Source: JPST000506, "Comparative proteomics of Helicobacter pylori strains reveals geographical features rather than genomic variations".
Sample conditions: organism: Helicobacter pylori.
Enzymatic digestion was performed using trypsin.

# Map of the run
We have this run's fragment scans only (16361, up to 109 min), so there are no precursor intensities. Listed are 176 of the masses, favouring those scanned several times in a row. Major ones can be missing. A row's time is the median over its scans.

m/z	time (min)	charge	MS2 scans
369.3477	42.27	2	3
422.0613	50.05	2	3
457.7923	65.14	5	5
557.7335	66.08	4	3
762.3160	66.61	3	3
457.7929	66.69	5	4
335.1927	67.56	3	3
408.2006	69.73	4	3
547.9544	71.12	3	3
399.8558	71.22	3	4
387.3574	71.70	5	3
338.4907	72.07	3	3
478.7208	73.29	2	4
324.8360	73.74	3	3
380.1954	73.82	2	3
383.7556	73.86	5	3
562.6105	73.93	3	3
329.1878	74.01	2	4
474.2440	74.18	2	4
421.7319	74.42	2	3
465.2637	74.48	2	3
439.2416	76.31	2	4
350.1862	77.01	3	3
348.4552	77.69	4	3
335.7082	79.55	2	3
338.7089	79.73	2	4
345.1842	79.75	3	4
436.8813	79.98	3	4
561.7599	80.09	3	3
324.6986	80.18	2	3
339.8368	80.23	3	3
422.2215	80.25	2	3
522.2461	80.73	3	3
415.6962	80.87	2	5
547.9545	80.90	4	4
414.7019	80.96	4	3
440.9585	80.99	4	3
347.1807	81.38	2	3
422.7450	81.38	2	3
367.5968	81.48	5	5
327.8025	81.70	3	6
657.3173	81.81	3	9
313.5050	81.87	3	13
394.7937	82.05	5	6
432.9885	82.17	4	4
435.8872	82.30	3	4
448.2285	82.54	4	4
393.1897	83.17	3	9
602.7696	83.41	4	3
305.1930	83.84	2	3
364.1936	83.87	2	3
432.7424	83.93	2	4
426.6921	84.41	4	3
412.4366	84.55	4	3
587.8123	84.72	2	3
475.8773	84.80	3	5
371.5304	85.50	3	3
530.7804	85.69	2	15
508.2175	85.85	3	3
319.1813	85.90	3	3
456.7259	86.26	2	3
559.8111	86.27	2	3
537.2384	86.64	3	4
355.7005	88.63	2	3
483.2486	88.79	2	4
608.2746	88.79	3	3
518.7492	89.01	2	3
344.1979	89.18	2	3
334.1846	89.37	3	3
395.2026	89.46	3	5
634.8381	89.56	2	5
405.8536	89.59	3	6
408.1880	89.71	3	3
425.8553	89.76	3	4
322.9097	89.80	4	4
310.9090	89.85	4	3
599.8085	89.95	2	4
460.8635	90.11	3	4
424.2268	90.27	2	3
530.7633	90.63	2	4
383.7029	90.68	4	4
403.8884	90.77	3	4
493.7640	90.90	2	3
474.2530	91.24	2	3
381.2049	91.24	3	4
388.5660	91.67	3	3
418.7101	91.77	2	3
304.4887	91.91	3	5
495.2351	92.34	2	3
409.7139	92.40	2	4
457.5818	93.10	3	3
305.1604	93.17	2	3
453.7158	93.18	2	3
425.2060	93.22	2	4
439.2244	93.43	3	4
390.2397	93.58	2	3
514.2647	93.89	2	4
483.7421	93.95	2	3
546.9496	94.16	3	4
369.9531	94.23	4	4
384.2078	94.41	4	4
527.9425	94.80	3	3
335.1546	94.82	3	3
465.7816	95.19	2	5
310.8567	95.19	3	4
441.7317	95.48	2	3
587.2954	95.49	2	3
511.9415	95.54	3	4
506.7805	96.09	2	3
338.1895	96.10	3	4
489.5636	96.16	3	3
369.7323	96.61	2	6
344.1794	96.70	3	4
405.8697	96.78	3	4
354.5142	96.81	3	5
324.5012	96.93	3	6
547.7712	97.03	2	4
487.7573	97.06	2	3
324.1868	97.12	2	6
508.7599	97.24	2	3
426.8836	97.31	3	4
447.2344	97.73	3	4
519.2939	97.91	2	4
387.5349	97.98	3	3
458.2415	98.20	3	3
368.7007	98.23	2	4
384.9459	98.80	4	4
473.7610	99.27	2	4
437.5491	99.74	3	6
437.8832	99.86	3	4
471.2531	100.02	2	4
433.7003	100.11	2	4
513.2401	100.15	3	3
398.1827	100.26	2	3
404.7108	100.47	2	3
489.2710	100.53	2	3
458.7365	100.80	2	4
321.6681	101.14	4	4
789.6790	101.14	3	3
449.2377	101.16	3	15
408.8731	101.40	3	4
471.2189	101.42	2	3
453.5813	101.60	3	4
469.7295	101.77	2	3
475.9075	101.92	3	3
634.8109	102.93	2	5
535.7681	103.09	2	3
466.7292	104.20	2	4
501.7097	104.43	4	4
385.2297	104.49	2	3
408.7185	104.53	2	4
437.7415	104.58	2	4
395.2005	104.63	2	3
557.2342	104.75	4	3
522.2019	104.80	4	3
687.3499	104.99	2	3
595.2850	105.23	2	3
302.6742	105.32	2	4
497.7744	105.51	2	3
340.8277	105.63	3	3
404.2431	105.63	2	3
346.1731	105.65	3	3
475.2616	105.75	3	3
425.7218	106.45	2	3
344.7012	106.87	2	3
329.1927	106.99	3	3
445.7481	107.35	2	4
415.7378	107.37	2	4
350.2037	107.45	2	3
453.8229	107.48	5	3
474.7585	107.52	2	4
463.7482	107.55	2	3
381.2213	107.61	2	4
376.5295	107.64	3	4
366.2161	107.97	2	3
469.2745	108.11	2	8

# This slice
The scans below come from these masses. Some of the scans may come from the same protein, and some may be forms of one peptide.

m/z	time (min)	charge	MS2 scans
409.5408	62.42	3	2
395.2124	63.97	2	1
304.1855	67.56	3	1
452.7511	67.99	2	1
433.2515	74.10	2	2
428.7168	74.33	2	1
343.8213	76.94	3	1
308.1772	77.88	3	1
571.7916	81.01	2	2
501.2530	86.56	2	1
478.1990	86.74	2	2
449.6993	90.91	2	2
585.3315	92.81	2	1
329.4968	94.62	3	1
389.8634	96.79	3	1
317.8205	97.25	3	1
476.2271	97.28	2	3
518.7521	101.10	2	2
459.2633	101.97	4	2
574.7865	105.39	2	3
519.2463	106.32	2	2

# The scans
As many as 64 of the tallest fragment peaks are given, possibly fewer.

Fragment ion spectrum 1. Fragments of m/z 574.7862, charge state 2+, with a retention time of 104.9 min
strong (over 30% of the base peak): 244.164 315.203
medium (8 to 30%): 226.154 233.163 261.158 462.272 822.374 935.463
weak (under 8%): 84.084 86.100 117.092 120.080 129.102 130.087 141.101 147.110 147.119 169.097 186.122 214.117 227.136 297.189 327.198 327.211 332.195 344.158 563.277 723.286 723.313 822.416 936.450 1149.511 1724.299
Possible peptides: {"NVIVC(+57.02)GGTGSGK": "90%"}
Peak labels:
y1-18 129.102
y1-17 130.087
y1 147.110
a2 186.122
b2 214.117
b3 327.198
y7 563.277
y8 723.313
y9 822.374
y10 935.463

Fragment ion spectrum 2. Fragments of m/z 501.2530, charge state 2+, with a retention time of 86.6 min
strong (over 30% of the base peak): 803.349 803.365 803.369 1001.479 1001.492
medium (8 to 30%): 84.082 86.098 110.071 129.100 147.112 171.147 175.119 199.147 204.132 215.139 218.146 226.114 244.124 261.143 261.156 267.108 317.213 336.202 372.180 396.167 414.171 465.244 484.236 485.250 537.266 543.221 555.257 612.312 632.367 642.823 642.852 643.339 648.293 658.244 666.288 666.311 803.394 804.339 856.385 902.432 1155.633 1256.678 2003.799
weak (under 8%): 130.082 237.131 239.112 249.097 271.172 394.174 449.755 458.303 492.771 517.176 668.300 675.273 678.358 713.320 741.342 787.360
Possible peptides: {"VVHEFENK": "99%"}
Peak labels:
imm. H 110.071
y1-18 129.100
y1 147.112
a2 171.147
b2 199.147
y2 261.156
b3 336.202
b4 465.244
y4 537.266
int(HEFE) 543.221
b5 612.312
y5-18 648.293
y5 666.311
b6 741.342
y6 803.369
y7 902.432

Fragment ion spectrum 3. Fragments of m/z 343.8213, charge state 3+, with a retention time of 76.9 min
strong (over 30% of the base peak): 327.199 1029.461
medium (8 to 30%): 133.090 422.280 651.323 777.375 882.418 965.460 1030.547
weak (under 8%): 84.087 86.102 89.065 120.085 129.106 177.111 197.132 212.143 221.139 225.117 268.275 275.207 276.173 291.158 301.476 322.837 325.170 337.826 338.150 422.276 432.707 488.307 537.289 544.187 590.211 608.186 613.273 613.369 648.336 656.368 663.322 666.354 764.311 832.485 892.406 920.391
Possible peptides: {"M(+15.99)SEEDFKK": "90%"}
Peak labels:
y2 275.207
parent-17(3+) 338.150
y3 422.276
y7-18(2+) 432.707
b5-64 544.187
b5 608.186
y5-18 648.336
y6-18 777.375
y7 882.418
parent 1029.461

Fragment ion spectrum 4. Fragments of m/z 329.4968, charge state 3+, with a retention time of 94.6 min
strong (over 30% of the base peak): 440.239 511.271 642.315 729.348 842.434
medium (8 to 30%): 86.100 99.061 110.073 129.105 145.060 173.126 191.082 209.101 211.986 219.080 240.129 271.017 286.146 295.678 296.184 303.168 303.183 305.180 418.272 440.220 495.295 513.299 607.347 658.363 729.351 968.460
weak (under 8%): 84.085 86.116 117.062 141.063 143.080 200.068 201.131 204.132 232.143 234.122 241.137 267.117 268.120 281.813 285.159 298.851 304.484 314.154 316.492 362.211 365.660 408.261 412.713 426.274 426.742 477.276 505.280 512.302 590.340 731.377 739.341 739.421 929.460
Possible peptides: {"GSISMAHAGR": "50%", "GSLSMAHAGR": "50%"}
Leucine and isoleucine cannot be told apart here.
Peak labels (best match):
imm. H 110.073
b2 145.060
int(SM) 219.080
y2 232.143
y3-17 286.146
y3 303.183
y8-18(2+) 412.713
y4 440.239
y5 511.271
y6 642.315
y7 729.348
y8 842.434
y9 929.460

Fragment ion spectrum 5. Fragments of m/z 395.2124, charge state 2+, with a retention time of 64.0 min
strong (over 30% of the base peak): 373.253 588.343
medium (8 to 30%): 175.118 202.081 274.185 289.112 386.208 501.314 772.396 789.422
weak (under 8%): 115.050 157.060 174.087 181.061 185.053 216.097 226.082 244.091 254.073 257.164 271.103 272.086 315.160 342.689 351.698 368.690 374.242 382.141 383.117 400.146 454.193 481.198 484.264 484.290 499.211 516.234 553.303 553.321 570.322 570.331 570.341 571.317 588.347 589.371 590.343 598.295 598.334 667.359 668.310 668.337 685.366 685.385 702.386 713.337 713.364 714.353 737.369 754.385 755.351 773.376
Possible peptides: {"SNSQVVR": "99%"}
Peak labels:
a2 174.087
y1 175.118
b2-17 185.053
b2 202.081
int(SQ) 216.097
y2-17 257.164
b3-18 271.103
b3-17 272.086
y2 274.185
b3 289.112
y6-18(2+) 342.689
y6(2+) 351.698
y3 373.253
parent-18(2+) 386.208
b4-17 400.146
y4-17 484.290
b5-17 499.211
y4 501.314
b5 516.234
y5-18 570.341
y5-17 571.317
y5 588.347
y6-17 685.366
y6 702.386
parent 789.422

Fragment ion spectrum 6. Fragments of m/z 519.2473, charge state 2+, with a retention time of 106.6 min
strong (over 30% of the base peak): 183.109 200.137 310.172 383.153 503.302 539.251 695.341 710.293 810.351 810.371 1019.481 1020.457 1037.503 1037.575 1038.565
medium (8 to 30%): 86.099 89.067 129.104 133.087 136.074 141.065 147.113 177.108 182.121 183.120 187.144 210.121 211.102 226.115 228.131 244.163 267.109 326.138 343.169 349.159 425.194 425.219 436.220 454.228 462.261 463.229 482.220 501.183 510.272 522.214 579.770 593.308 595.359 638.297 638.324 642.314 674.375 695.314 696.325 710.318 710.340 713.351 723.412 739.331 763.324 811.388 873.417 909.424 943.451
Possible peptides: {"QVN(+0.98)GVNDYK": "99%"}
Peak labels:
y1-18 129.104
imm. Y 136.074
y1 147.113
a2 200.137
b2-18 210.121
b2 228.131
y2 310.172
b3-17 326.138
b3 343.169
b4-17 383.153
b5-17 482.220
y4-17 522.214
y4 539.251
y5 638.324
y6 695.341
b7-18 710.318
y7 810.371
y8 909.424

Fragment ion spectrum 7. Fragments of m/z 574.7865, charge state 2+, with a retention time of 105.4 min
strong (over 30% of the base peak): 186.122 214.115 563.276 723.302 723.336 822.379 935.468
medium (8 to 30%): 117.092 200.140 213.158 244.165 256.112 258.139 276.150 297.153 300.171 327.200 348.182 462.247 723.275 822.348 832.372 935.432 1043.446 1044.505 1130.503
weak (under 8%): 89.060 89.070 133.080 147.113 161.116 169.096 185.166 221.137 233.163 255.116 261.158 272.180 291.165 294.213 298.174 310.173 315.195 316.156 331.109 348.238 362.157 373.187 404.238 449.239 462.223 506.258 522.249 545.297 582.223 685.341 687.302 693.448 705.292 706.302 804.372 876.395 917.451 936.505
Same precursor as scan 1 and at about the same time. The peaks in common include scan 1's b2, b3, y1, y7, y8, y9 and y10.
Possible peptides: {"NVIVC(+57.02)GGTGSGK": "99%"}
Peak labels:
y1 147.113
int(VI-28) 185.166
a2 186.122
int(VI) 213.158
b2 214.115
y3 291.165
b3-17 310.173
b3 327.200
y4 348.182
y8(2+) 362.157
int(IVC(+57.02)) 373.187
y5 449.239
y6 506.258
y7 563.276
y8-18 705.292
y8 723.302
y9-18 804.372
y9 822.379
y10-18 917.451
y10 935.468

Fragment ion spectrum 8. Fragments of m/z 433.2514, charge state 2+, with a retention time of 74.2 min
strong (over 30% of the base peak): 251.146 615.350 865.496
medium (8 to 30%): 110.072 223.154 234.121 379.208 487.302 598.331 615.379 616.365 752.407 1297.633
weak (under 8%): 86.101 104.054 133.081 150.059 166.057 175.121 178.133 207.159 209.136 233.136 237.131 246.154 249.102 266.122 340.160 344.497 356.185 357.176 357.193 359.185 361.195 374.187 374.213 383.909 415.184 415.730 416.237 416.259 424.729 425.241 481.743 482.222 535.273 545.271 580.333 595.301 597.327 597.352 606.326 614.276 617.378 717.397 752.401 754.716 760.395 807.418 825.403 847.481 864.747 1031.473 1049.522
Possible peptides: {"LHQIQAR": "99%"}
Peak labels:
imm. H 110.072
y1 175.121
a2 223.154
b2-18 233.136
y2 246.154
b2 251.146
int(HQ) 266.122
y3-17 357.193
b3-18 361.195
y3 374.213
b3 379.208
y4 487.302
y5-17 598.331
y5 615.350
y6 752.407
parent 865.496

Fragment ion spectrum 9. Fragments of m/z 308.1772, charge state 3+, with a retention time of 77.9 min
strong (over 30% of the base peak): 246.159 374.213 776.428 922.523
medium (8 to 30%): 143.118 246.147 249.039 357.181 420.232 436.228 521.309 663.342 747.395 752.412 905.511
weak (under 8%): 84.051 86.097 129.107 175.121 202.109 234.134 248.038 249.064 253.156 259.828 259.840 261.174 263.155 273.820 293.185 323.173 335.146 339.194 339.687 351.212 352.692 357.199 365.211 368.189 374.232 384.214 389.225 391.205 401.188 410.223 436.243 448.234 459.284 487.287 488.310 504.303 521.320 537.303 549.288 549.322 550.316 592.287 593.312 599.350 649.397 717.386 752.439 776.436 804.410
Relative to scan 8, the neutral mass is about 57.02 Da heavier. Shared peaks include that scan's y1, y2, y3 and y6. Moved by the same mass: scan 8's b3 to 436.228.
Possible peptides: {"(+57.02)-LHQIQAR": "60%", "LH(+57.02)QIQAR": "25%"}
The site of the modification is ambiguous.
Peak labels (best match):
imm. L/I 86.097
a1 143.118
y1 175.121
y2 246.159
b5(2+) 339.194
y3-17 357.199
y3 374.213
b3 436.228
b4 549.322
y6 752.412

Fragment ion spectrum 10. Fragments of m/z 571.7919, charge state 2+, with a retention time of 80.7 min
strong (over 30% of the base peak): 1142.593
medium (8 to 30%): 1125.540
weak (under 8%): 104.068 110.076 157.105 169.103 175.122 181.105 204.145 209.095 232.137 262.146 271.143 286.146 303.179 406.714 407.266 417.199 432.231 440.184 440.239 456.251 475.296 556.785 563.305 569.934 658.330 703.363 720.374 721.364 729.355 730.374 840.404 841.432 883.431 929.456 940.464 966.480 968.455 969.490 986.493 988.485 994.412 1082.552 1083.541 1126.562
Possible peptides: {"RGSISMAHAGR": "45%", "RGSLSMAHAGR": "45%"}
Leucine and isoleucine cannot be told apart here.
Peak labels (best match):
y1 175.122
y2 232.137
y3-17 286.146
y3 303.179
y4 440.239
b7 703.363
y7 729.355
b8 840.404
y9 929.456
b10 968.455
y10 986.493
parent 1142.593

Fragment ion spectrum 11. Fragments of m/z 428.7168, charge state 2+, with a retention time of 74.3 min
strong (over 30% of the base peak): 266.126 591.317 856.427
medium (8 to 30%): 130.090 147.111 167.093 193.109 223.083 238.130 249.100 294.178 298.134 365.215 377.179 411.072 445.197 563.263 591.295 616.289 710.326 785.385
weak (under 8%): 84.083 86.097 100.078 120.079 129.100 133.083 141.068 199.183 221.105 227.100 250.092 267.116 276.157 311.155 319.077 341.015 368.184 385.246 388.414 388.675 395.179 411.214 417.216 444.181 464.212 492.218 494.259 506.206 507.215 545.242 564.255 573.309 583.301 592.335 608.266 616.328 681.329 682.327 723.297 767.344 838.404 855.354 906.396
Possible peptides: {"AH(+57.02)PEAFK": "80%", "(+57.02)-AHPEAFK": "10%"}
The site of the modification is ambiguous.
Peak labels (best match):
imm. F 120.079
y1-18 129.100
y1 147.111
a2 238.130
b2 266.126
y2 294.178
y3 365.215
b4 492.218
y4 494.259
b5-18 545.242
b5 563.263
y5-18 573.309
y5 591.317
a6 682.327
b6 710.326
y6 785.385
parent 856.427

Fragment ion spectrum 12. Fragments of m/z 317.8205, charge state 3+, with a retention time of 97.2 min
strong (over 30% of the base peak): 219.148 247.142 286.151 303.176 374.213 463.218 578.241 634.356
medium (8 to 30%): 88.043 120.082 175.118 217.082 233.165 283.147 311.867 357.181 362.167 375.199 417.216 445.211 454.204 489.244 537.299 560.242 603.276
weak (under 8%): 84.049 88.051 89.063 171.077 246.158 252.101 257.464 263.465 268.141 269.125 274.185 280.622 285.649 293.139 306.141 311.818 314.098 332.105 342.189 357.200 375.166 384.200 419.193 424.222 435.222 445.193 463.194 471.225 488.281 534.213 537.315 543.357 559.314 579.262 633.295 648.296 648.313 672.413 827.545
Possible peptides: {"FVDTDAQR": "99%"}
Peak labels:
imm. F 120.082
y1 175.118
int(DT) 217.082
a2 219.148
b2 247.142
y2-17 286.151
y2 303.176
parent-18(3+) 311.818
int(DTD-18) 314.098
int(DTD) 332.105
y3-17 357.181
b3 362.167
y3 374.213
a4 435.222
b4-18 445.211
b4 463.218
y4-18 471.225
y4 489.244
b5-18 560.242
b5 578.241

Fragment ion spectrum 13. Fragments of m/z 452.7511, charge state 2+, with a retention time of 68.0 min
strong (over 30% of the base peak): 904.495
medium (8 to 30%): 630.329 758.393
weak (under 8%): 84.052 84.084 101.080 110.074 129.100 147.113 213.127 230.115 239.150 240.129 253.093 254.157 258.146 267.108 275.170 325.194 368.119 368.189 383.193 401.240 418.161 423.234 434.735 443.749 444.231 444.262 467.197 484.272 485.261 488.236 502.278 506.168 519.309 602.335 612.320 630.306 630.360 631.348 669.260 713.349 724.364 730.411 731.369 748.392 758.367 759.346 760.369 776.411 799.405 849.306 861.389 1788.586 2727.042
Possible peptides: {"RPFTQQK": "95%"}
Peak labels:
y1-18 129.100
y1 147.113
b2 254.157
y2-17 258.146
y2 275.170
parent-18(2+) 443.749
parent-17(2+) 444.231
b4-18 484.272
b4 502.278
a5 602.335
b5-18 612.320
b5 630.329
y6-17 731.369
y6 748.392
b6 758.393
parent 904.495

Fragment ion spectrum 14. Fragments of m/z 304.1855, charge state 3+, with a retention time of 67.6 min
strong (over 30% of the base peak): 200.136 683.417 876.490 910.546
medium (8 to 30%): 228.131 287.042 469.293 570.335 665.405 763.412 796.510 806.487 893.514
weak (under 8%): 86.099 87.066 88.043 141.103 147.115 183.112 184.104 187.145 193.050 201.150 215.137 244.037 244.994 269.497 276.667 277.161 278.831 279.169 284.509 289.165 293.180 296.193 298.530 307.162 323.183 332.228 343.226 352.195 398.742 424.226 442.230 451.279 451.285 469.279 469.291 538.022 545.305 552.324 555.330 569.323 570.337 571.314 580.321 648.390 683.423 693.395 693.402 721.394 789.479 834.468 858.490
Possible peptides: {"NILTHGKK": "99%"}
Peak labels:
imm. L/I 86.099
y1 147.115
a2 200.136
b2 228.131
y5-18(2+) 276.667
y5-17(2+) 277.161
int(HGK) 323.183
y3 332.228
y4-18 451.279
y4 469.291
y5-18 552.324
y5 570.337
y6-18 665.405
y6 683.417
y7 796.510
parent 910.546

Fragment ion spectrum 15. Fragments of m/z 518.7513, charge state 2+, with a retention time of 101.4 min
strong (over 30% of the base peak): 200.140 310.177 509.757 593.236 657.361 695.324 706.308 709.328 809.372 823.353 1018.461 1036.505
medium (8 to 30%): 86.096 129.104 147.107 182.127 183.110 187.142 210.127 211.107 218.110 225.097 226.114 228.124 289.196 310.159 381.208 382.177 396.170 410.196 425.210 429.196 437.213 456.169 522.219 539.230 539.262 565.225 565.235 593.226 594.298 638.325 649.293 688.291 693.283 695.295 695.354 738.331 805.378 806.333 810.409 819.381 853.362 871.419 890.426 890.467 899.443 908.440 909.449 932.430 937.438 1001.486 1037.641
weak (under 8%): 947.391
Relative to scan 6, this peptide measures about 0.99 Da lighter. Shared peaks include scan 6's y2 and y5. Moved by the same mass: that scan's y7 to 809.372, y8 to 908.440.
Possible peptides: {"QVNGVNDYK": "99%"}
Peak labels:
a2 200.140
b2-18 210.127
b2-17 211.107
y2 310.177
b4-17 382.177
y3 425.210
parent-18(2+) 509.757
y4-17 522.219
b6-18 594.298
y5 638.325
y6 695.324
b7-18 709.328
y7 809.372
y8-18 890.426
y8 908.440
parent 1036.505

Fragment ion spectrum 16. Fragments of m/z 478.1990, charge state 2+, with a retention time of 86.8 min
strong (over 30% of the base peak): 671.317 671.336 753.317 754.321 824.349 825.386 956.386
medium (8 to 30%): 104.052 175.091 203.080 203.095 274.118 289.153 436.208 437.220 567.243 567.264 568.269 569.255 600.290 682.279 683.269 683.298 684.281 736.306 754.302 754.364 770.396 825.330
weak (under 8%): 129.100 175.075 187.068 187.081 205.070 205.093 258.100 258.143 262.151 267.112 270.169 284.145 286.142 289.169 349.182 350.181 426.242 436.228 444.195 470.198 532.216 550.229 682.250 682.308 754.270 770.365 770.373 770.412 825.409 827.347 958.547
Possible peptides: {"MAADMSSSR": "99%"}
Peak labels:
imm. M 104.052
a2 175.091
y2 262.151
b3 274.118
y3 349.182
y4 436.208
y5-17 550.229
y5 567.264
y6 682.279
y7-17 736.306
y7 753.317
y8 824.349

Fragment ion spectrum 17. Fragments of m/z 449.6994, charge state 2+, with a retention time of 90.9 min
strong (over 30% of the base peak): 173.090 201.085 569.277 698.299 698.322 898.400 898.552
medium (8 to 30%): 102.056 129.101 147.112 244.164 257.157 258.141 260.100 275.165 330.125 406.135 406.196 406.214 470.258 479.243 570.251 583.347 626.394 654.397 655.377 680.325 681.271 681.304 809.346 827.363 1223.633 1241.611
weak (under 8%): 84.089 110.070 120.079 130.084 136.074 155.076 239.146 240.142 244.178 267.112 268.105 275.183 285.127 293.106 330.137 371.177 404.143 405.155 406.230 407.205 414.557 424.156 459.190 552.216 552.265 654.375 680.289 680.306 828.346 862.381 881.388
Possible peptides: {"AEEYMQK": "98%"}
Peak labels:
imm. E 102.056
y1-18 129.101
imm. Y 136.074
y1 147.112
a2 173.090
b2 201.085
y2-17 258.141
b3 330.125
y3 406.214
int(EYM) 424.156
int(EYMQ) 552.216
y4 569.277
y5-18 680.306
y5-17 681.304
y5 698.322
y6-18 809.346
y6 827.363
parent 898.400

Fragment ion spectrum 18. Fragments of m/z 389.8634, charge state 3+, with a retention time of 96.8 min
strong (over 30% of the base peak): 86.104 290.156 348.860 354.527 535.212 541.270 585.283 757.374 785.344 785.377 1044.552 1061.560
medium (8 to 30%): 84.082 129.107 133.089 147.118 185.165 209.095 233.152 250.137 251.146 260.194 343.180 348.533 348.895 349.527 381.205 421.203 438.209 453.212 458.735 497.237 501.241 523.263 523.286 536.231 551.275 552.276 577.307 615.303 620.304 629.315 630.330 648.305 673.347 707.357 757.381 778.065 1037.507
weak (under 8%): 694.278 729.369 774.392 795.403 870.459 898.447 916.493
Possible peptides: unknown

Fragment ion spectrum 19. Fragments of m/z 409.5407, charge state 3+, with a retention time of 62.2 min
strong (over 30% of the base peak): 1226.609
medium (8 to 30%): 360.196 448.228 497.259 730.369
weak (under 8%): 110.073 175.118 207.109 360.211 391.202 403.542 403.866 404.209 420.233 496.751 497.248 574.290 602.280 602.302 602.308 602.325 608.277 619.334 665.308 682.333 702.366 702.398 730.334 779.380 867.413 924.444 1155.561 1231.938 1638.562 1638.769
Possible peptides: {"RAYGPGQHGQR": "99%"}
Peak labels:
imm. H 110.073
y1 175.118
y3 360.196
b3 391.202
parent-18(3+) 403.542
parent-17(3+) 403.866
a4 420.233
b4 448.228
y4 497.259
b6 602.302
y5-17 608.277
y6-17 665.308
y6 682.333
a7 702.366
b7 730.369
y7 779.380
b8 867.413
b9 924.444
parent 1226.609

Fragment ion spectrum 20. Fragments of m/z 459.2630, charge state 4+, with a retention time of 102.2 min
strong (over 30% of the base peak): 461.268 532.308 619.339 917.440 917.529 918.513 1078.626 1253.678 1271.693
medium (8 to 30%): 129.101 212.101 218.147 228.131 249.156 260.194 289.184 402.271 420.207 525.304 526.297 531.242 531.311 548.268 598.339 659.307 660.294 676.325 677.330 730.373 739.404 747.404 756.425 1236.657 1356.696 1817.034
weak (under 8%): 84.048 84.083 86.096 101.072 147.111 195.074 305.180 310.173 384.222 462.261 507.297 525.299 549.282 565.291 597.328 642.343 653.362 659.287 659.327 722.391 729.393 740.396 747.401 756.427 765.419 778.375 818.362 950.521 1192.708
Possible peptides: {"KPVKPVK(+57.02)EDPQELAAK": "5%", "KPVK(+57.02)PVKEDPQELAAK": "5%", "K(+57.02)PVKPVKEDPQELAAK": "5%", "(+57.02)-KPVKPVKEDPQELAAK": "5%"}
The site of the modification is ambiguous.
Peak labels (best match):
imm. L/I 86.096
imm. Q 101.072
y1-18 129.101
y1 147.111
y2 218.147
y3 289.184
y4 402.271
y5 531.311
y6-17 642.343
y7-17 739.404
y7 756.425
b9 1078.626

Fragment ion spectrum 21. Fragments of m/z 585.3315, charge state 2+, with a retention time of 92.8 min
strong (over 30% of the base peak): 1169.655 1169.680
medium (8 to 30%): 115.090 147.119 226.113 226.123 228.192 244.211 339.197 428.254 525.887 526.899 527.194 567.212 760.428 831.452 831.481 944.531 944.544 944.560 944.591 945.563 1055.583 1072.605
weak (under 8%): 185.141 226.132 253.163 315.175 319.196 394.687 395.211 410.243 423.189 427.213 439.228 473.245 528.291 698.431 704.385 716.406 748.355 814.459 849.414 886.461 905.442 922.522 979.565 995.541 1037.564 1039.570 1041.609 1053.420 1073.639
Possible peptides: {"PQLASRPTATK": "99%"}
Peak labels:
b2 226.123
y3 319.196
b3 339.197
b4 410.243
y10-17(2+) 528.291
y7 760.428
y8-17 814.459
y8 831.481
b9 922.522
y9 944.560
y10-17 1055.583
y10 1072.605

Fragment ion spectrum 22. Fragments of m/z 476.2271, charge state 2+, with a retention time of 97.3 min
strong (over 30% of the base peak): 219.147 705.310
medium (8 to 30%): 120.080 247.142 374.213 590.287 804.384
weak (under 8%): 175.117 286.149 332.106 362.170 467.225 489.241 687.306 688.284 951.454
The same neutral mass as scan 12, at another charge and at about the same time. Shared peaks include scan 12's b2, b3, y1, y3 and y4.
Possible peptides: {"FVDTDAQR": "99%"}
Peak labels:
imm. F 120.080
y1 175.117
a2 219.147
b2 247.142
y2-17 286.149
int(DTD) 332.106
b3 362.170
y3 374.213
parent-18(2+) 467.225
y4 489.241
y5 590.287
y6-18 687.306
y6-17 688.284
y6 705.310
y7 804.384
parent 951.454

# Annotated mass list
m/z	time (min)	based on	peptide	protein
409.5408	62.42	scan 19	RAYGPGQHGQR	rpsD
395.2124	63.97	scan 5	SNSQVVR	rpsD
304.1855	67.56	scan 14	NILTHGKK	ccoP
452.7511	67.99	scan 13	RPFTQQK	cag7
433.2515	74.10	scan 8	LHQIQAR	tig
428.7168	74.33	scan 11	AH(+57.02)PEAFK (site uncertain)	ABC transporter substrate-binding protein (A0A438ZK86)
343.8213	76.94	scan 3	M(+15.99)SEEDFKK	DUF1104 domain-containing protein (A0AAD1DAZ3)
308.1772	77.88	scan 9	(+57.02)-LHQIQAR (site uncertain)	tig
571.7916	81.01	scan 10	RGSISMAHAGR (I or L uncertain)	ppiA
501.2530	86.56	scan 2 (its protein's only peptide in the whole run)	VVHEFENK	Glycosyltransferase (A0AAE7TRV9) (rests on one peptide)
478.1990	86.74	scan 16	MAADMSSSR	beta-lactamase (A0AB36KBJ5)
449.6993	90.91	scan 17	AEEYMQK	beta-lactamase (A0AB36KBJ5)
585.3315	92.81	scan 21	PQLASRPTATK	alpB
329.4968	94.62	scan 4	GSISMAHAGR (I or L uncertain)	ppiA
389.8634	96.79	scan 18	unknown	-
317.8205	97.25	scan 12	FVDTDAQR	a variant or close relative of tig
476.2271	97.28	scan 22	FVDTDAQR	a variant or close relative of tig
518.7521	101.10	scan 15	QVNGVNDYK	flaB
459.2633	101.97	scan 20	KPVKPVK(+57.02)EDPQELAAK (only a guess)	Peptidase S41 (A0ABD6QXG8), if the peptide is right
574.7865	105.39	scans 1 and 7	NVIVC(+57.02)GGTGSGK	virB11
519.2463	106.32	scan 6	QVN(+0.98)GVNDYK	flaB

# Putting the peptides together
- Scans 4 and 10: 2 peptides of Peptidyl-prolyl cis-trans isomerase (ppiA, O25982). These scans cover residues 99-109 of its 163 residues.
- Scans 5 and 19: 2 peptides of Small ribosomal subunit protein uS4 (rpsD, P56011). These scans cover residues 36-46 and 153-159 of its 208 residues.
- Scans 8, 9, 12 and 22: 2 peptides of Trigger factor (tig, P56420) or of its close relatives.
- Scans 16 and 17: 2 peptides of beta-lactamase (B0X41_06565, A0AB36KBJ5). These scans cover residues 202-210 and 232-238 of its 256 residues.